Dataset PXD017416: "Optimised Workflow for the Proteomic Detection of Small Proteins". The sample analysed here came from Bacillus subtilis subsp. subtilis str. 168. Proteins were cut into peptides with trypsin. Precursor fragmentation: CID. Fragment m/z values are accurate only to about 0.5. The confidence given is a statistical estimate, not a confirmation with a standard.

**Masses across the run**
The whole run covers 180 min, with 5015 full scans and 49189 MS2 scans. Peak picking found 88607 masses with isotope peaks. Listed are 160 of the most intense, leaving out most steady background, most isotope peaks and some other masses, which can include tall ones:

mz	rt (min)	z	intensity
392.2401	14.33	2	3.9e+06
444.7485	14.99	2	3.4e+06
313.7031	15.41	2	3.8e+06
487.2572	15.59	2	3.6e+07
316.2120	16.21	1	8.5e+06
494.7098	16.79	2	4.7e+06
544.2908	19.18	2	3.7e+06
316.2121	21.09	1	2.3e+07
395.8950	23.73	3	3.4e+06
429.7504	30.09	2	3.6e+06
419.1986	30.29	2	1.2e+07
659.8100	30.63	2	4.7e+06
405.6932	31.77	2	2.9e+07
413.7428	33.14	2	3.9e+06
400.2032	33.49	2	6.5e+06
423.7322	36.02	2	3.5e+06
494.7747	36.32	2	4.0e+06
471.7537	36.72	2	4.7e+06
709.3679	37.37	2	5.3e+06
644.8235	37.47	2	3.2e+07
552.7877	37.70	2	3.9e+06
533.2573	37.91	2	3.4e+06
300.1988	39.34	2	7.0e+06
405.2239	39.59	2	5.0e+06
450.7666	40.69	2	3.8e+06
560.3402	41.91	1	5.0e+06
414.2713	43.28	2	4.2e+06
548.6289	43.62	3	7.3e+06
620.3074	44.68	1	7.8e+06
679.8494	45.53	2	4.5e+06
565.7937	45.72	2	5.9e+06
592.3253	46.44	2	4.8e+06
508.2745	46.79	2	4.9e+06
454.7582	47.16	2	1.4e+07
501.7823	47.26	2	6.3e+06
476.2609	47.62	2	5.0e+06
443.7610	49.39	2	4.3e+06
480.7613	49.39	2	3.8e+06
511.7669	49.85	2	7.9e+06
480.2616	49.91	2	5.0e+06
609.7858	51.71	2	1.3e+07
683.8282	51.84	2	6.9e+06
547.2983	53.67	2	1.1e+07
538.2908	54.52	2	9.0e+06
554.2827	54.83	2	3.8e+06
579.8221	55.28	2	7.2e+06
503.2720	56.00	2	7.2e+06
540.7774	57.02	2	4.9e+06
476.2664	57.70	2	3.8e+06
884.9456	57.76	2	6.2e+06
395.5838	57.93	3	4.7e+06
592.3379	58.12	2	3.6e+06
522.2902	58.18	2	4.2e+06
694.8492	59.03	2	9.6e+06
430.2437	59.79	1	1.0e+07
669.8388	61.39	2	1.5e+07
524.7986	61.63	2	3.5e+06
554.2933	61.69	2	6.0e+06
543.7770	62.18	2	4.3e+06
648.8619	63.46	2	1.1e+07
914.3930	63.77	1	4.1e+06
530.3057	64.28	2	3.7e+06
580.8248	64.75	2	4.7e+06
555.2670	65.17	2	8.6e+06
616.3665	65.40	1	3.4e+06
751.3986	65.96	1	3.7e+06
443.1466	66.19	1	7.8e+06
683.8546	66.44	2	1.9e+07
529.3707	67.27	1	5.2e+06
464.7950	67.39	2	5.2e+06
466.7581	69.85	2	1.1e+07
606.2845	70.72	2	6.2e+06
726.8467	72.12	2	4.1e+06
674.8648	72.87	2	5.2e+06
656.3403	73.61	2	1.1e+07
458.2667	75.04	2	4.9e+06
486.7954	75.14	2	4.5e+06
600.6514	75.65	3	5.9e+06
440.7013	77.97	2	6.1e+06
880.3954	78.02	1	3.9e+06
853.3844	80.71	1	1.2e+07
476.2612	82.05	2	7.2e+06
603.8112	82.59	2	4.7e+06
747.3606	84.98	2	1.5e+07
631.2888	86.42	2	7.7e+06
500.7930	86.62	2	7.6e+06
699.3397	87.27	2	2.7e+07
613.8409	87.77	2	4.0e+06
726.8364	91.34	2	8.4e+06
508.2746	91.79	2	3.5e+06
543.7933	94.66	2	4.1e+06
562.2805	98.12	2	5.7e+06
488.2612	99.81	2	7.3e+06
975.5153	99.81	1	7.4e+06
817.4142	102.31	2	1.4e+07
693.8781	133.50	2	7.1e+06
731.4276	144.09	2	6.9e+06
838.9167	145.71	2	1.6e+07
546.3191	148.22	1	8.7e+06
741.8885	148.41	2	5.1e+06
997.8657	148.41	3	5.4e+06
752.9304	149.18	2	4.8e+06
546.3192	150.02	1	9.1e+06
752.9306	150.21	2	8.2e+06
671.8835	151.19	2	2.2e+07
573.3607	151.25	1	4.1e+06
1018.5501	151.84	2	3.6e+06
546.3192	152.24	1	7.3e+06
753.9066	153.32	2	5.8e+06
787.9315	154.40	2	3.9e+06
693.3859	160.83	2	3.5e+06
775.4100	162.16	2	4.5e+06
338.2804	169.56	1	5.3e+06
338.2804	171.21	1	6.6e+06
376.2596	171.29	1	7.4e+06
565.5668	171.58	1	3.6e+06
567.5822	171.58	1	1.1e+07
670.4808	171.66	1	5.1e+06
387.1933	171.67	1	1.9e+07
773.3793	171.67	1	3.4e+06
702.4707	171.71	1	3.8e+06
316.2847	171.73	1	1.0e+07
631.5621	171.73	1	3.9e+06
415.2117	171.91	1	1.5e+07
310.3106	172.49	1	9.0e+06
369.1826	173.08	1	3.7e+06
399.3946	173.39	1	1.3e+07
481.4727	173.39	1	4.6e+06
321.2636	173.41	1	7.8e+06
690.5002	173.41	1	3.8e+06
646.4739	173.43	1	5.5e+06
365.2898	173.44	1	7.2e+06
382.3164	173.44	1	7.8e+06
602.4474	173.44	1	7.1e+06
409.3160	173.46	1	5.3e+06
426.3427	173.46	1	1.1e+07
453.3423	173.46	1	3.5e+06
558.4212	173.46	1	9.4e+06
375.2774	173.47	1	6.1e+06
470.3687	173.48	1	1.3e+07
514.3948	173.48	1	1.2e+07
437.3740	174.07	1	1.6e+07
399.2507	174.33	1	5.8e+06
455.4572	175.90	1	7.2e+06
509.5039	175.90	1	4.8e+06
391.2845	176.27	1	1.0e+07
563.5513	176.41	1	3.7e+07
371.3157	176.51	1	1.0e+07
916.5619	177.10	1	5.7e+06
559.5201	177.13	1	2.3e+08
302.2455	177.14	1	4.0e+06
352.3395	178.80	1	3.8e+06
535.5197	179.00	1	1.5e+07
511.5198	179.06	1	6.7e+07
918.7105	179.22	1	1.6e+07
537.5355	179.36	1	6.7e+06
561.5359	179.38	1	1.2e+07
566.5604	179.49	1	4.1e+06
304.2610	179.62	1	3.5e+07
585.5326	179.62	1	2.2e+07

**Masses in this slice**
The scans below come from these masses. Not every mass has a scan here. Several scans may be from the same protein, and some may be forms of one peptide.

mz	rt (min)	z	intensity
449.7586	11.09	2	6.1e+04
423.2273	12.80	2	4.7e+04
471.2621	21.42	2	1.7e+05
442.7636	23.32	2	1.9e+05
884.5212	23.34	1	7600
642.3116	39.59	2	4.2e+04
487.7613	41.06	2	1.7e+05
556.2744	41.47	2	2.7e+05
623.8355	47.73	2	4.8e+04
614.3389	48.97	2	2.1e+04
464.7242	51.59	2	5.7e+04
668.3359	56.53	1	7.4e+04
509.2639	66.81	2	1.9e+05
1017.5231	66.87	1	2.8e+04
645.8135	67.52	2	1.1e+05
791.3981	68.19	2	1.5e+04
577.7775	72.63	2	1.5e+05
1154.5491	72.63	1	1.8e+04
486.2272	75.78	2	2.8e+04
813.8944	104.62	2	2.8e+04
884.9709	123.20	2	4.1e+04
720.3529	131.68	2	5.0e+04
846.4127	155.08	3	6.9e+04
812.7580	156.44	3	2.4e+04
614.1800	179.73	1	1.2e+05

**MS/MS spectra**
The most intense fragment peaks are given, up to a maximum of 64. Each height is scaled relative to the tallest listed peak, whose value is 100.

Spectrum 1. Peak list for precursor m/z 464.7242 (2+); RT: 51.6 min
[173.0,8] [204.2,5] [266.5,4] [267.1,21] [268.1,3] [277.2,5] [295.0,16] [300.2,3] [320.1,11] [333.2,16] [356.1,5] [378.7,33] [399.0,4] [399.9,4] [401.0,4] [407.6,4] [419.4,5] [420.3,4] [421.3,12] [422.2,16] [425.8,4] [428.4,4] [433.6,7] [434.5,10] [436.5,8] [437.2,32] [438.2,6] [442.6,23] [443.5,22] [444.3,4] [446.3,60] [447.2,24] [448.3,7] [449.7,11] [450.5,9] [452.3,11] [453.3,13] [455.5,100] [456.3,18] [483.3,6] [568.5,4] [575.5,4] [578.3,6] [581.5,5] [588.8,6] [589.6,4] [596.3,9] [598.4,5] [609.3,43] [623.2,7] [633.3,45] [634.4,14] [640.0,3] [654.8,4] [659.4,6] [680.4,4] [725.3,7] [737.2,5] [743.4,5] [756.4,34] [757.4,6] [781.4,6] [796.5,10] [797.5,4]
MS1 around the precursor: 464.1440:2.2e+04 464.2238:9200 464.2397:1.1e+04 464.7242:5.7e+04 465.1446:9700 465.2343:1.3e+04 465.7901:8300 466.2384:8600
Proposed sequence: GDFYIEGK
How sure: firm, 99%
Marked peaks: 173.0 b2, 204.2 y2, 320.1 b3, 333.2 y3, 378.7 y6++, 436.5 y7++, 446.3 y4, 447.2 y4 M+1, 455.5 prec-H2O++, 483.3 b4, 578.3 b5-H2O, 596.3 b5, 609.3 y5, 725.3 b6, 756.4 y6, 757.4 y6 M+1

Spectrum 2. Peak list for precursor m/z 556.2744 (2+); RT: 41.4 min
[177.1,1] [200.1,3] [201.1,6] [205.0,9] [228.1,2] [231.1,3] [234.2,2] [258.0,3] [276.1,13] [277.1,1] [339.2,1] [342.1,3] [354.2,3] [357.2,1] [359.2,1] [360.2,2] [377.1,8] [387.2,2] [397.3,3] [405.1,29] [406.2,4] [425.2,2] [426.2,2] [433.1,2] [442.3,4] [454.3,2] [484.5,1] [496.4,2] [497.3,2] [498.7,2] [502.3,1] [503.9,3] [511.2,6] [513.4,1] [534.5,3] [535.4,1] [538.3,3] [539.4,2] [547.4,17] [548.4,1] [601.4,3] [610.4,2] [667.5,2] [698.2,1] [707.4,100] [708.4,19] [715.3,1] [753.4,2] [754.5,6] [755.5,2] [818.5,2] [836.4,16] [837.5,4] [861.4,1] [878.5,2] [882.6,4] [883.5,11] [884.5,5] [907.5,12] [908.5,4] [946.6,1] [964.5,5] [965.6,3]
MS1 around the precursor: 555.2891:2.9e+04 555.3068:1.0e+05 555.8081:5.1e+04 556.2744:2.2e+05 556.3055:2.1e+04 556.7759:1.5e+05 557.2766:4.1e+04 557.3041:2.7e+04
Proposed sequence: FGAEPVNYSK
How sure: firm, 99%
Marked peaks: 205.0 b2, 258.0 b3-H2O, 276.1 b3, 354.2 y6++, 377.1 a4, 387.2 b4-H2O, 397.3 y3, 405.1 b4, 406.2 b4 M+1, 511.2 y4, 547.4 prec-H2O++, 601.4 b6, 610.4 y5, 707.4 y6, 708.4 y6 M+1, 836.4 y7, 837.5 y7 M+1, 907.5 y8, 908.5 y8 M+1, 964.5 y9, 965.6 y9 M+1

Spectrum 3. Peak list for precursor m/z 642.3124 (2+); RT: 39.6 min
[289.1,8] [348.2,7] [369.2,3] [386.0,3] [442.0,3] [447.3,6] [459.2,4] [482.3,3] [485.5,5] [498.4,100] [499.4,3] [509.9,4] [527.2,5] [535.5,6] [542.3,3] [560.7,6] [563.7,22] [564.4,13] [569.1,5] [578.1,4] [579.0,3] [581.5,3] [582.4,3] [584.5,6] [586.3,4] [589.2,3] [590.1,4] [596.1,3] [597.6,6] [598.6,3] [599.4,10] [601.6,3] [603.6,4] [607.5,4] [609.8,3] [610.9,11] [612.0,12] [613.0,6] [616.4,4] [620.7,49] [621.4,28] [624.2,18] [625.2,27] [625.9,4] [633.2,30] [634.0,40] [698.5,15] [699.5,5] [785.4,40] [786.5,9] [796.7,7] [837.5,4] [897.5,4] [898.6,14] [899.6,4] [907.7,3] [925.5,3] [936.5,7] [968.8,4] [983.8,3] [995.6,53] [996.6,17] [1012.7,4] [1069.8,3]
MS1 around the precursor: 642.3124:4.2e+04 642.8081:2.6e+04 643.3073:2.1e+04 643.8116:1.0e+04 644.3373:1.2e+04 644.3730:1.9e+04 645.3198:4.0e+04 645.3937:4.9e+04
Proposed sequence: [Carbamyl]-NMPISGGHVGGSK
How sure: fair, 75%
Marked peaks: 289.1 b2, 348.2 y4, 369.2 b3-NH3, 447.3 y5, 482.3 b4-NH3, 498.4 y11++, 584.5 y6, 586.3 b5, 633.2 prec-H2O++, 698.5 y8, 699.5 y8 M+1, 785.4 y9, 786.5 y9 M+1, 837.5 b8, 898.6 y10, 899.6 y10 M+1, 936.5 b9, 995.6 y11, 996.6 y11 M+1

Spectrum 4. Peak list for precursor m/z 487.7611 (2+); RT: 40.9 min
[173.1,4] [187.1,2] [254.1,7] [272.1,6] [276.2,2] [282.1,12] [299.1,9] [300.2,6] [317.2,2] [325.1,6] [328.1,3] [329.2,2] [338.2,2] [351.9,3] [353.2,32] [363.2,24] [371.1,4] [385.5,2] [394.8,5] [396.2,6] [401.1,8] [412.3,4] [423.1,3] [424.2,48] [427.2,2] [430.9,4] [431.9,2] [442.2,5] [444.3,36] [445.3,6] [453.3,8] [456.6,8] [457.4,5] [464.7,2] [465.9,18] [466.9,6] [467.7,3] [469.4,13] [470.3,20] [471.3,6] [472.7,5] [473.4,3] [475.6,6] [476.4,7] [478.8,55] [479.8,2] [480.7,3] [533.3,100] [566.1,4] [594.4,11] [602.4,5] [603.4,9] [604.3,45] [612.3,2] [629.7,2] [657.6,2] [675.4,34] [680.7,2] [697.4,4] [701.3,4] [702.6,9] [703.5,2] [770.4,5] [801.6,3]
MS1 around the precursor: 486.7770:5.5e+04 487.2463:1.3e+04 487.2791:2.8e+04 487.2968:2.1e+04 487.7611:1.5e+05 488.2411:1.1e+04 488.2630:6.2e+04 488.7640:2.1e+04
Proposed sequence: EGIAAGLSEK
How sure: firm, 99%
Marked peaks: 187.1 b2, 272.1 a3, 276.2 y2, 282.1 b3-H2O, 353.2 b4-H2O, 363.2 y3, 371.1 b4, 424.2 b5-H2O, 442.2 b5, 476.4 y4, 478.8 prec-H2O++, 533.3 y5, 594.4 b7-H2O, 604.3 y6, 612.3 b7, 675.4 y7, 770.4 y8-H2O

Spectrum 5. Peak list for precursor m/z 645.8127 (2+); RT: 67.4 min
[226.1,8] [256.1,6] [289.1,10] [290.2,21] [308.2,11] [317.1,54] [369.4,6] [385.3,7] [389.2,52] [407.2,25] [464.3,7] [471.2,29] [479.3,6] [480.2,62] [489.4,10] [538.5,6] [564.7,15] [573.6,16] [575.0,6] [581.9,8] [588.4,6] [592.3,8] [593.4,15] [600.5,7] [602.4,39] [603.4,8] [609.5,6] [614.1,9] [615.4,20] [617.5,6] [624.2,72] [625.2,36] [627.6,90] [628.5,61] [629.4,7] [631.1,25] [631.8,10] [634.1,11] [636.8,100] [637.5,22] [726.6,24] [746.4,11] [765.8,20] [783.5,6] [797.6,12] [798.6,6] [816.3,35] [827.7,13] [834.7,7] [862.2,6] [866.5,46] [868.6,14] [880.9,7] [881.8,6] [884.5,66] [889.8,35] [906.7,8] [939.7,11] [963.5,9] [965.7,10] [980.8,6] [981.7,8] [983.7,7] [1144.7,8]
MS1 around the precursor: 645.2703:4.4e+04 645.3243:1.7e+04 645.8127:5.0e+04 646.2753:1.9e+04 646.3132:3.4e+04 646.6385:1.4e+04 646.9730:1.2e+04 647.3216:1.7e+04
Proposed sequence: [Carbamyl]-TYVGTTDTVYK
How sure: fair, 80%
Marked peaks: 290.2 b2-H2O, 308.2 b2, 389.2 b3-H2O, 407.2 b3, 464.3 b4, 636.8 prec-H2O++, 726.6 y6, 827.7 y7, 884.5 y8, 963.5 b9-H2O, 981.7 b9, 983.7 y9, 1144.7 b10

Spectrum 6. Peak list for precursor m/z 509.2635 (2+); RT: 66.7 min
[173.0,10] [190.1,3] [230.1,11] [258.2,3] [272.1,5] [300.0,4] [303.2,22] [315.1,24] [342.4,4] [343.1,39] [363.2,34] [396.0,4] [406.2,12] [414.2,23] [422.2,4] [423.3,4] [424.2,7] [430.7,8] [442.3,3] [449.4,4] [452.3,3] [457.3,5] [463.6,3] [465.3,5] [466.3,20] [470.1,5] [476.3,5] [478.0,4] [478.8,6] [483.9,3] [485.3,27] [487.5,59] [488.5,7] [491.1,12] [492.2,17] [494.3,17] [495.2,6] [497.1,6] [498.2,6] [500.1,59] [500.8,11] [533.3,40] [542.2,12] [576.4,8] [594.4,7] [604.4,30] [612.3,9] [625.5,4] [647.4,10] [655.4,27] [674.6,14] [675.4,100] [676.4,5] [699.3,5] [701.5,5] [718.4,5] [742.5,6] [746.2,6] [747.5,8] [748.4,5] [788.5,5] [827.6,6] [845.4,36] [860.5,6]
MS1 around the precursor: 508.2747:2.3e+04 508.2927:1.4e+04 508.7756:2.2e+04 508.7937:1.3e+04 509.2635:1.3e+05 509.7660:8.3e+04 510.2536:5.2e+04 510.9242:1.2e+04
Relative to scan 4, the neutral mass is about 43.00 Da heavier. Shared peaks include scan 4's y3, y4, y5, y6 and y7. Moved by the same mass: scan 4's b2 to 230.1, b4 to 414.2, b5 to 485.3, b7 to 655.4.
Proposed sequence: [Carbamyl]-EGIAAGLSEK
How sure: good, 90%
Marked peaks: 173.0 b1, 230.1 b2, 315.1 a3, 343.1 b3, 363.2 y3, 414.2 b4, 423.3 y9++, 457.3 a5, 476.3 y4, 485.3 b5, 500.1 prec-H2O++, 533.3 y5, 542.2 b6, 604.4 y6, 655.4 b7, 675.4 y7, 676.4 y7 M+1, 742.5 b8, 788.5 y8, 845.4 y9

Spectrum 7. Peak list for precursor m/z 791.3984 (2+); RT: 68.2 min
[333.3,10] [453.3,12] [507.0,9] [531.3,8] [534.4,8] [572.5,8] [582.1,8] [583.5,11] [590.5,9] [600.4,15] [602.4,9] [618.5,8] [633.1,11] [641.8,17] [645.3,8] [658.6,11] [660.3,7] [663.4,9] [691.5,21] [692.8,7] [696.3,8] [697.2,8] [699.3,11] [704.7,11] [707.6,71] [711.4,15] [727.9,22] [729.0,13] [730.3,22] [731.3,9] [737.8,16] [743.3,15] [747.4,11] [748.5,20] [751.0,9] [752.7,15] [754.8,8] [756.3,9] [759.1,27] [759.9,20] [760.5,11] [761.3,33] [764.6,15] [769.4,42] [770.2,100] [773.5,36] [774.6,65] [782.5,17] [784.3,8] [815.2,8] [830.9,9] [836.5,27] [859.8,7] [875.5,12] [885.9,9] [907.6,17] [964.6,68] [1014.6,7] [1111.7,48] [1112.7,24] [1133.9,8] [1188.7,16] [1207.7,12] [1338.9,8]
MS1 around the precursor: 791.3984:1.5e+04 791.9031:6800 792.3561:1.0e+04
Against scan 2, the neutral mass is about 470.25 Da heavier. The peaks in common include scan 2's y6, y7, y8 and y9. Moved by the same mass: scan 2's b4 to 875.5 (b8 here).
Proposed sequence: EAVK[Carbamyl]FGAEPVNYSK
How sure: good, 85%
Marked peaks: 453.3 b4-H2O, 590.5 a5, 600.4 b5-H2O, 618.5 b5, 691.5 y12++, 707.6 y6, 782.5 prec-H2O++, 836.5 y7, 875.5 b8, 907.6 y8, 964.6 y9, 1111.7 y10, 1112.7 y10 M+1

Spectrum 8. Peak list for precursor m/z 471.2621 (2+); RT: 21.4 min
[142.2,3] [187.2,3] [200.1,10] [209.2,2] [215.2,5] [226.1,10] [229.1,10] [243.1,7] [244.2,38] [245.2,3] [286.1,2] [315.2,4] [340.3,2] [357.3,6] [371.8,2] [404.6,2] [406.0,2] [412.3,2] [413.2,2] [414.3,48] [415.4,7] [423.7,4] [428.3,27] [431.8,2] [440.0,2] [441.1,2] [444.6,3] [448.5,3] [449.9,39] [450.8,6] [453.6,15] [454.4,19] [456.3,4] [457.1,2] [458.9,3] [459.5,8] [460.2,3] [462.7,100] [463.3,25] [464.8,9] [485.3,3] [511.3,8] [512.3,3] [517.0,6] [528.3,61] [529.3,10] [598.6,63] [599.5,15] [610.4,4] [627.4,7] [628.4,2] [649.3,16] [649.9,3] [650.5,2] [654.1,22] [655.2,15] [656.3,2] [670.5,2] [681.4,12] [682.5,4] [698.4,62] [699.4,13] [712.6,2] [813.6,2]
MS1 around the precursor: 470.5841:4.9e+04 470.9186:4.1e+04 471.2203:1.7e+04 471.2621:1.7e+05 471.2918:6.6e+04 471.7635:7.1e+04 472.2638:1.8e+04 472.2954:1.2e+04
Proposed sequence: [Carbamyl]-RVNDVAPK
How sure: good, 85%
Marked peaks: 200.1 b1, 226.1 y2-H2O, 244.2 y2, 315.2 y3, 414.3 y4, 415.4 y4 M+1, 462.7 prec-H2O++, 528.3 b4, 529.3 y5, 610.4 b5-NH3, 627.4 b5, 628.4 b5 M+1, 681.4 b6-NH3, 682.5 b6-NH3 M+1, 698.4 b6, 699.4 b6 M+1

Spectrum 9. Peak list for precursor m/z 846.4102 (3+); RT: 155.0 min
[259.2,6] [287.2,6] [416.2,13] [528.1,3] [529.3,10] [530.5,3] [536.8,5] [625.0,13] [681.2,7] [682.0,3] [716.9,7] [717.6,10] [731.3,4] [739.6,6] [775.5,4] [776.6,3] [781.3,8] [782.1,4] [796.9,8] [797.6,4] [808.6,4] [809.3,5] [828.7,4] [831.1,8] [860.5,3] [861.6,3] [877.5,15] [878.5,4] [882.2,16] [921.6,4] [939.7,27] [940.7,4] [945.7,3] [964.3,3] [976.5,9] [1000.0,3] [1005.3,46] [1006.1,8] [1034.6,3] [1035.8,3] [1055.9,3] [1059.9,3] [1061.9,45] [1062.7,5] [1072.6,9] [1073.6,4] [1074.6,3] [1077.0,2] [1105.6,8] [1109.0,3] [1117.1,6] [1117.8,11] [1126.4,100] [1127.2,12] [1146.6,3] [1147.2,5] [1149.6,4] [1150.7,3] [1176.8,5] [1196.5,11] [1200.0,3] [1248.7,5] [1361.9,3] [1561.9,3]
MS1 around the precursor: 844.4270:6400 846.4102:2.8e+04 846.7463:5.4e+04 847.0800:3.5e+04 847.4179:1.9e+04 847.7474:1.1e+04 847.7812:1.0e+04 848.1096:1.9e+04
Proposed sequence: [Carbamyl]-MDFKQEVLDVLAEVC[Carbamidomethyl]QDDIVK
How sure: fair, 80%
Marked peaks: 625.0 b10++, 716.9 b12++, 717.6 y6, 781.3 b13++, 809.3 y14++, 831.1 b14++, 860.5 y7-NH3, 877.5 y7, 878.5 y7 M+1, 921.6 b7, 976.5 y8, 1034.6 b8, 1035.8 b8 M+1, 1105.6 y9, 1146.6 b19++, 1149.6 b9, 1150.7 b9 M+1, 1176.8 y10, 1196.5 b20++, 1248.7 b10, 1361.9 b11, 1561.9 b13

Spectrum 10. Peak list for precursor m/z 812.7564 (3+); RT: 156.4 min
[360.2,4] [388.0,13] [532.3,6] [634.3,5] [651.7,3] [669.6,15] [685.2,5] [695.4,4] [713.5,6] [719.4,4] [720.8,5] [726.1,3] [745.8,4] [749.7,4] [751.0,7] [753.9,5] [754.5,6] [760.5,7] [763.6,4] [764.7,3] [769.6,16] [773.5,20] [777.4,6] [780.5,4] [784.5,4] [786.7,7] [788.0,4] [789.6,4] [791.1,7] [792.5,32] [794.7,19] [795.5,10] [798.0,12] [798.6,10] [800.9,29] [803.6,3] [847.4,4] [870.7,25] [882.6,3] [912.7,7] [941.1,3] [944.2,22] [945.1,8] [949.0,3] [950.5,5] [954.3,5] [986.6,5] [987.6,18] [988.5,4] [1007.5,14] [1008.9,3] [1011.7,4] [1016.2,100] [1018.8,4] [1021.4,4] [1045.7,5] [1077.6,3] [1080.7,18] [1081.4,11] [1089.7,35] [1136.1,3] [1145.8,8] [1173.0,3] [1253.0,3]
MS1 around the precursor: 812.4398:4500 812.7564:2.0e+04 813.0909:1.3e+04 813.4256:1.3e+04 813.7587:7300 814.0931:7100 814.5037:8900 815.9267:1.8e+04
Proposed sequence: [Carbamyl]-GGTFGSFTTSIGLRVYDFLAGVK
How sure: good, 85%
Marked peaks: 669.6 y12++, 726.1 y13++, 749.7 y7, 769.6 y14++, 780.5 b8-H2O, 798.6 b8, 870.7 y16++, 912.7 y8, 944.2 y17++, 986.6 b10, 987.6 y18++, 1007.5 y19-H2O++, 1011.7 y9, 1016.2 y19++, 1080.7 y20-H2O++, 1089.7 y20++, 1145.8 b22++

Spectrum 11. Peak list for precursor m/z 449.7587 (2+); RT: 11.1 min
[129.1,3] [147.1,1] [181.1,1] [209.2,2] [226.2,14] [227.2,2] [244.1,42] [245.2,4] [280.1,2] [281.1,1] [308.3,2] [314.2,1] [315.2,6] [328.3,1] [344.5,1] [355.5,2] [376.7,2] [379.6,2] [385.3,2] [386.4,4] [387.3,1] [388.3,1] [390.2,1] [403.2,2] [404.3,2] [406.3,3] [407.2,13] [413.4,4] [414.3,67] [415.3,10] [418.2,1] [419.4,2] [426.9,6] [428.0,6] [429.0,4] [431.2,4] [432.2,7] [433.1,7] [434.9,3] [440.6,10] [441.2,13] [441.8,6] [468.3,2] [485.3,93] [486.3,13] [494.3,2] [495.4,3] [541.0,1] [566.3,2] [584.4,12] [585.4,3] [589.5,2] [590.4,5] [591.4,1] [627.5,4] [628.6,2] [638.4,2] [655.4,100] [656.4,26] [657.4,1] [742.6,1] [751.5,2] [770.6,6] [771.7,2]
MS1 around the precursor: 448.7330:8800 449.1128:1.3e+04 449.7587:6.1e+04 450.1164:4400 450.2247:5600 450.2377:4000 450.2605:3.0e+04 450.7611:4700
Against scan 8, this peptide measures about 43.01 Da lighter. Recurring here: that scan's y2, y3 and y4. Shifted by that mass: that scan's b4 to 485.3, b5 to 584.4, b6 to 655.4.
Proposed sequence: RVNDVAPK
How sure: firm, 99%
Marked peaks: 226.2 y2-H2O, 244.1 y2, 315.2 y3, 414.3 y4, 415.3 y4 M+1, 440.6 prec-H2O++, 485.3 b4, 486.3 b4 M+1, 566.3 b5-H2O, 584.4 b5, 585.4 b5 M+1, 655.4 b6, 656.4 b6 M+1

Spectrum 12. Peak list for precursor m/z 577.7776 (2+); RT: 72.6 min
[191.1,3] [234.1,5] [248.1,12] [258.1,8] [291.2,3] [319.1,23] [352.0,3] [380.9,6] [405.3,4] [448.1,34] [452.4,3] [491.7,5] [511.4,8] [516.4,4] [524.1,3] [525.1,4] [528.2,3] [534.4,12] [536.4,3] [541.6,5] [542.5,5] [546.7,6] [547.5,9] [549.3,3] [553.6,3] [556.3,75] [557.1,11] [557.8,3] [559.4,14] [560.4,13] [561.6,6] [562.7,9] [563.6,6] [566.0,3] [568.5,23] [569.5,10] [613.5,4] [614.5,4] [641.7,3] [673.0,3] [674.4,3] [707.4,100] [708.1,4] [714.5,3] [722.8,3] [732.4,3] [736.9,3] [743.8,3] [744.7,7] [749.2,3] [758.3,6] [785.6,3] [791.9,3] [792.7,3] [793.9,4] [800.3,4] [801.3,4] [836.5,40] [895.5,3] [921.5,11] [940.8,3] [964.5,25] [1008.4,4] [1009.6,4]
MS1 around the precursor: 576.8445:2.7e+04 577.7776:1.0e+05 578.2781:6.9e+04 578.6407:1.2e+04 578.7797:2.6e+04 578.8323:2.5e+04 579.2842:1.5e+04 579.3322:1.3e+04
Compared with scan 2, the neutral mass is about 43.01 Da heavier. The peaks in common include scan 2's y4, y6, y7 and y9. Shifted by that mass: scan 2's b2 to 248.1, b3 to 319.1, b4 to 448.1.
Proposed sequence: [Carbamyl]-FGAEPVNYSK
How sure: good, 90%
Marked peaks: 191.1 b1, 234.1 y2, 248.1 b2, 291.2 a3, 319.1 b3, 448.1 b4, 511.4 y4, 707.4 y6, 758.3 b7, 836.5 y7, 921.5 b8, 964.5 y9

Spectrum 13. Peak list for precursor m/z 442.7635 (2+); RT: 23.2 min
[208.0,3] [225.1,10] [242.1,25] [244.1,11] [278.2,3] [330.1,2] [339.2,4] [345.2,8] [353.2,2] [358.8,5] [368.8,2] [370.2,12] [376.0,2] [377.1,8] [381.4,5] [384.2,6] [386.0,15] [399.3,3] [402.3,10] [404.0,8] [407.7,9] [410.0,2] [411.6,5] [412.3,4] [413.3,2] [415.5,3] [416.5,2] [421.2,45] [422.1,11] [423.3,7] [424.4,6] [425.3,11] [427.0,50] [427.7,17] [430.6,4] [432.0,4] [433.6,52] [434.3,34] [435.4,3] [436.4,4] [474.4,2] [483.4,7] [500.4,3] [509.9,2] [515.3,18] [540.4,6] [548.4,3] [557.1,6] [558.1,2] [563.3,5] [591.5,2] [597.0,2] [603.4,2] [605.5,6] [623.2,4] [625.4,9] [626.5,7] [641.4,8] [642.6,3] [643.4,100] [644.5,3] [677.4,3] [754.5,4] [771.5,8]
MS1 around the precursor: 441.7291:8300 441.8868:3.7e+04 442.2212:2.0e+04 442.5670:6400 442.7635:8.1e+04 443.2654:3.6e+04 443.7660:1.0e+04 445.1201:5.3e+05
Proposed sequence: IQQIGTPK
How sure: firm, 99%
Marked peaks: 225.1 b2-NH3, 242.1 b2, 244.1 y2, 345.2 y3, 353.2 b3-NH3, 370.2 b3, 384.2 y4-H2O, 402.3 y4, 433.6 prec-H2O++, 483.4 b4, 515.3 y5, 540.4 b5, 625.4 y6-H2O, 641.4 b6, 642.6 b6 M+1, 643.4 y6, 644.5 y6 M+1, 771.5 y7

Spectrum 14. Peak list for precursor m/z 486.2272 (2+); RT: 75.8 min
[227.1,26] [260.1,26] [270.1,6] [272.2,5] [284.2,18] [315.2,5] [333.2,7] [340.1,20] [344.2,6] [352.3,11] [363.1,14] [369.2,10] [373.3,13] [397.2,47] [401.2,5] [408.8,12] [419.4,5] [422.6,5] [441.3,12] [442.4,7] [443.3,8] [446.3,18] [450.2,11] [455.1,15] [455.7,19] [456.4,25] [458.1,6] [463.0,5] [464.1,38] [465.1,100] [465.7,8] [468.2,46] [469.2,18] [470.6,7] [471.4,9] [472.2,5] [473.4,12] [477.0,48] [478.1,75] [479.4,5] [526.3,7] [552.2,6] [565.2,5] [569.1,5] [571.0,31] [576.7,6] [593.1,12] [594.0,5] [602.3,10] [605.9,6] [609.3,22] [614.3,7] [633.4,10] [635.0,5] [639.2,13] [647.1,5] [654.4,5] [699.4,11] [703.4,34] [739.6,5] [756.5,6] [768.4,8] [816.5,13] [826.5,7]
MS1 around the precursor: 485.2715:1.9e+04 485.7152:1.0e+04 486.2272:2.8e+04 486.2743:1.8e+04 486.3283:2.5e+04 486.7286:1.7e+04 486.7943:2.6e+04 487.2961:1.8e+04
Compared with scan 1, the neutral mass is about 43.01 Da heavier. Recurring here: scan 1's y3, y4 and y5. Shifted by that mass: that scan's b3 to 363.1, b4 to 526.3, b5 to 639.2, b6 to 768.4.
Proposed sequence: [Carbamyl]-GDFYIEGK
How sure: fair, 70%
Marked peaks: 315.2 y3-H2O, 333.2 y3, 363.1 b3, 446.3 y4, 477.0 prec-H2O++, 478.1 prec-NH3++, 526.3 b4, 609.3 y5, 639.2 b5, 768.4 b6

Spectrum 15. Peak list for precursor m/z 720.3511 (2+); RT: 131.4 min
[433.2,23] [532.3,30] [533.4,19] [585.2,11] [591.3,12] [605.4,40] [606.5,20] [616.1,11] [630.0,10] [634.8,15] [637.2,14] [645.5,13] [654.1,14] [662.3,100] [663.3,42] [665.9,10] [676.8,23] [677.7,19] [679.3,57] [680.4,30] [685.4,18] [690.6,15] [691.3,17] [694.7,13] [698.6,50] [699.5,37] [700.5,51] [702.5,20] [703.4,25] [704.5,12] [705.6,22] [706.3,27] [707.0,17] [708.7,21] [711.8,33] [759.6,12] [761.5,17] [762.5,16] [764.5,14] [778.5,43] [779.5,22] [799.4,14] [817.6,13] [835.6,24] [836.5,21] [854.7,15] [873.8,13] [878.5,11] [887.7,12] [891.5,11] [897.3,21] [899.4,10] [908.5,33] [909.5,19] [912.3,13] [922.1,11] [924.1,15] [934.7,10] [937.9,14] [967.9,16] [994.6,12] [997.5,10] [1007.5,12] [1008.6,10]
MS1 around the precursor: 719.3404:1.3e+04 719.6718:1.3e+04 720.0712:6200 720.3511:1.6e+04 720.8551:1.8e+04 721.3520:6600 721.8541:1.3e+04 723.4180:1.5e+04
Proposed sequence: [Carbamyl]-EFIVFVGPSGC[Carbamidomethyl]GK
How sure: good, 90%
Marked peaks: 433.2 b3, 532.3 b4, 605.4 y6, 606.5 y6 M+1, 662.3 y7, 663.3 y7 M+1, 679.3 b5, 680.4 b5 M+1, 761.5 y8, 778.5 b6, 779.5 b6 M+1, 835.6 b7, 908.5 y9, 909.5 y9 M+1, 1007.5 y10, 1008.6 y10 M+1

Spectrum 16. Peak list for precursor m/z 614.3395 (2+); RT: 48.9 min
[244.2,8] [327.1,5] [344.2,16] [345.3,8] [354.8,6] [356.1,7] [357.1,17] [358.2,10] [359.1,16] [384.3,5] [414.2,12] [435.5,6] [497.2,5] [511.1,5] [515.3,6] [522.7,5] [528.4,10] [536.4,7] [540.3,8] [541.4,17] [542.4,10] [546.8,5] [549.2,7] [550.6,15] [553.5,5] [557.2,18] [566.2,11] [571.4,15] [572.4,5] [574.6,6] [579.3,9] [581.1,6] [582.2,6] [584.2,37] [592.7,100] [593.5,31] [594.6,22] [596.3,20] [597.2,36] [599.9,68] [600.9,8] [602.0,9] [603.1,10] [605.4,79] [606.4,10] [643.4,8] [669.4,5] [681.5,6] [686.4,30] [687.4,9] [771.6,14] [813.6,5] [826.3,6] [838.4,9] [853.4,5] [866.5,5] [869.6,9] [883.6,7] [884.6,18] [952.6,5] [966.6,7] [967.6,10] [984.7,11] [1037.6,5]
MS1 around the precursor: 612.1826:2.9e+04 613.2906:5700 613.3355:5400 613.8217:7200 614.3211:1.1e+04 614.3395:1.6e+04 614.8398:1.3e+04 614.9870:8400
Proposed sequence: no reliable match

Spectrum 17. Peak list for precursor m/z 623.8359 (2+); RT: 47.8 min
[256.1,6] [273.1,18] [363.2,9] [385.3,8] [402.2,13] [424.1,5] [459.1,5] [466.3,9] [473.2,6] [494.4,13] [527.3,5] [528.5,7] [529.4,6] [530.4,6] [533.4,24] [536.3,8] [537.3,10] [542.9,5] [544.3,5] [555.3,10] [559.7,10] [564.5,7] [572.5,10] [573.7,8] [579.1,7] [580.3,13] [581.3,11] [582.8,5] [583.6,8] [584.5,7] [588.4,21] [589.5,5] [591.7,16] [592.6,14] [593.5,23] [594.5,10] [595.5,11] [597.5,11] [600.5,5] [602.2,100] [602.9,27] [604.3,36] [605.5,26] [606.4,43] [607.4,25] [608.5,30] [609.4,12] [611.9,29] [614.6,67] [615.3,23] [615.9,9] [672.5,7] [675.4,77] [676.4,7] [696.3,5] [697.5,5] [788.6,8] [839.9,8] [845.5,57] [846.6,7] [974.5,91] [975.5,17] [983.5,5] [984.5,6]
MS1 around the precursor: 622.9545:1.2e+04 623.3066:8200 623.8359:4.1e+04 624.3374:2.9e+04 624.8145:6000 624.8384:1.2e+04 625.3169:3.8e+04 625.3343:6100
Proposed sequence: [Carbamyl]-TKEGIAAGLSEK
How sure: tentative, 50%
Also possible: TK[Carbamyl]EGIAAGLSEK [tentative, 40%]
Marked peaks (first sequence): 256.1 b2-NH3, 273.1 b2, 363.2 y3, 385.3 b3-NH3, 402.2 b3, 533.4 y5, 544.3 a5, 555.3 b5-NH3, 604.3 y6, 614.6 prec-H2O++, 675.4 y7, 676.4 y7 M+1, 696.3 b7-H2O, 697.5 b7-NH3, 845.5 y9, 846.6 y9 M+1, 974.5 y10, 975.5 y10 M+1

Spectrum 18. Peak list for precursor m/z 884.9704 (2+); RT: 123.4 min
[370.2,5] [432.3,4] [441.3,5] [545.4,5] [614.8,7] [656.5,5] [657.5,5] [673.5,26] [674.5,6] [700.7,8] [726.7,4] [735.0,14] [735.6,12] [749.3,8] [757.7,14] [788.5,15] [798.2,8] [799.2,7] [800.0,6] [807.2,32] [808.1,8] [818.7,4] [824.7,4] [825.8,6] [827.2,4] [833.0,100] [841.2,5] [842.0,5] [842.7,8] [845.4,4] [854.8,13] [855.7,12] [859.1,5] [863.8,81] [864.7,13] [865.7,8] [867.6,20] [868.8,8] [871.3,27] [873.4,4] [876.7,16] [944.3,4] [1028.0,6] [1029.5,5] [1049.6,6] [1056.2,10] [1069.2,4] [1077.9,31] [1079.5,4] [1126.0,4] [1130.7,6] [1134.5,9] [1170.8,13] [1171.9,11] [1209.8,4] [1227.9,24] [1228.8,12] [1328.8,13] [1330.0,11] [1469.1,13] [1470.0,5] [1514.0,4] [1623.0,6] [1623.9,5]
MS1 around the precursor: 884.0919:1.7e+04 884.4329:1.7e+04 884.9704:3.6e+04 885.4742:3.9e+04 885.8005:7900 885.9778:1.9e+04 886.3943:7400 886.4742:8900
Proposed sequence: [Carbamyl]-IVNATGPWVDQLREK
How sure: good, 85%
Marked peaks: 370.2 b3, 432.3 y3, 441.3 b4, 545.4 y4, 656.5 y5-NH3, 673.5 y5, 674.5 y5 M+1, 700.7 y12++, 757.7 y13++, 788.5 y6, 798.2 y14-H2O++, 807.2 y14++, 1170.8 y9, 1171.9 y9 M+1, 1209.8 y10-H2O, 1227.9 y10, 1228.8 y10 M+1, 1328.8 y11, 1330.0 y11 M+1, 1514.0 y13, 1623.0 b14, 1623.9 b14 M+1

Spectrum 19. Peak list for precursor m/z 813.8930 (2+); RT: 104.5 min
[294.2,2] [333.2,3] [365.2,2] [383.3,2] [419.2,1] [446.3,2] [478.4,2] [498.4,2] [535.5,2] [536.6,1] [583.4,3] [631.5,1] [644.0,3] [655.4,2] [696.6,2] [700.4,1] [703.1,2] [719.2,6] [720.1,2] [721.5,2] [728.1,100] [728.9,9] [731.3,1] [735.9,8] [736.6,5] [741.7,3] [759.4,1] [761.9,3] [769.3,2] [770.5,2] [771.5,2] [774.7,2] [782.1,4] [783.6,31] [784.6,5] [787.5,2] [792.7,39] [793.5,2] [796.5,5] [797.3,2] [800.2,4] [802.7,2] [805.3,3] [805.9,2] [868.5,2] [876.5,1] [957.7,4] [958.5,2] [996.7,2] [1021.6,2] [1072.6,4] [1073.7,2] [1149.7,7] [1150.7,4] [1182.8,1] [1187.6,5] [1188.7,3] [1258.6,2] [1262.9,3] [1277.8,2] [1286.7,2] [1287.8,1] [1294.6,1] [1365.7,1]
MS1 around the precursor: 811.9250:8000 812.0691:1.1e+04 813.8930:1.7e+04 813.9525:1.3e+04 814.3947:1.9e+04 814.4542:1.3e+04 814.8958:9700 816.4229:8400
Proposed sequence: [Carbamyl]-EPAVDDFNLHIADK
How sure: good, 85%
Marked peaks: 333.2 y3, 446.3 y4, 583.4 y5, 644.0 y11++, 728.1 y13++, 957.7 y8, 958.5 y8 M+1, 1072.6 y9, 1073.7 y9 M+1, 1187.6 y10, 1188.7 y10 M+1, 1294.6 b11

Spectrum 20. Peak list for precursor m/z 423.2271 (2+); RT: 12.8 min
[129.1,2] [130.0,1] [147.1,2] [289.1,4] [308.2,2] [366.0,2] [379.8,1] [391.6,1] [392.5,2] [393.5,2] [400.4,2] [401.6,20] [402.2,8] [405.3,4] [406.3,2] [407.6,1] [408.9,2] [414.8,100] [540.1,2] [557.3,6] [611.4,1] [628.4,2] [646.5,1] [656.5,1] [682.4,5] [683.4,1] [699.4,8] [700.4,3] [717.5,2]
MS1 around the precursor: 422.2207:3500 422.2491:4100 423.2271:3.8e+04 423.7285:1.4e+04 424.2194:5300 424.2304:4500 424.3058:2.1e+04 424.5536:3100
Proposed sequence: [Carbamyl]-RVEEAAK
How sure: good, 90%
Marked peaks: 147.1 y1, 289.1 y3, 557.3 b4, 682.4 b6-NH3, 683.4 b6-NH3 M+1, 699.4 b6, 700.4 b6 M+1

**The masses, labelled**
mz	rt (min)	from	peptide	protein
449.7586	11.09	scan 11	RVNDVAPK	msmX
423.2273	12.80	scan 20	[Carbamyl]-RVEEAAK	msmX
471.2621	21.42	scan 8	[Carbamyl]-RVNDVAPK	msmX
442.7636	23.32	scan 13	IQQIGTPK	msmX
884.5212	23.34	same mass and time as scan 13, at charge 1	IQQIGTPK	msmX
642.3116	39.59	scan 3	[Carbamyl]-NMPISGGHVGGSK (uncertain)	glpD, if the peptide is right
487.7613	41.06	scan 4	EGIAAGLSEK	glpD
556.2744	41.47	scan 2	FGAEPVNYSK	glpD
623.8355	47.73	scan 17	[Carbamyl]-TKEGIAAGLSEK (site uncertain)	glpD
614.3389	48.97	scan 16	no label	-
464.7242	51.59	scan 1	GDFYIEGK	msmX
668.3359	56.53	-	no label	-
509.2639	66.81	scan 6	[Carbamyl]-EGIAAGLSEK	glpD
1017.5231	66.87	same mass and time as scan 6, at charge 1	[Carbamyl]-EGIAAGLSEK	glpD
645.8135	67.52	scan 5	[Carbamyl]-TYVGTTDTVYK (uncertain)	glpD, if the peptide is right
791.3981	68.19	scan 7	EAVK[Carbamyl]FGAEPVNYSK	glpD
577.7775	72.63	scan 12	[Carbamyl]-FGAEPVNYSK	glpD
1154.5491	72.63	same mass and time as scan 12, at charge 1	[Carbamyl]-FGAEPVNYSK	glpD
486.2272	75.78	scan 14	[Carbamyl]-GDFYIEGK (uncertain)	msmX, if the peptide is right
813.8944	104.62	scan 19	[Carbamyl]-EPAVDDFNLHIADK	msmX
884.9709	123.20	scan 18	[Carbamyl]-IVNATGPWVDQLREK	glpD
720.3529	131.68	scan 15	[Carbamyl]-EFIVFVGPSGC[Carbamidomethyl]GK	msmX
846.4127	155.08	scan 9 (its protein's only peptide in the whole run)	[Carbamyl]-MDFKQEVLDVLAEVC[Carbamidomethyl]QDDIVK (uncertain)	dltC, if the peptide is right (rests on one peptide)
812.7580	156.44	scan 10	[Carbamyl]-GGTFGSFTTSIGLRVYDFLAGVK	glpD
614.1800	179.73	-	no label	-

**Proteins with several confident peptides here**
- Scans 1, 8, 11, 13, 15, 19 and 20: 6 peptides of Oligosaccharides import ATP-binding protein MsmX (msmX, P94360). These scans cover residues 17-43, 59-74, 114-120 and 213-220 of its 365 residues. Scan 14 may belong here too.
- Scans 2, 4, 6, 7, 10, 12, 17 and 18: 6 peptides of Aerobic glycerol-3-phosphate dehydrogenase (glpD, P18158). These scans cover residues 113-135, 183-196, 228-242 and 432-443 of its 555 residues. Scans 3 and 5 may belong here too.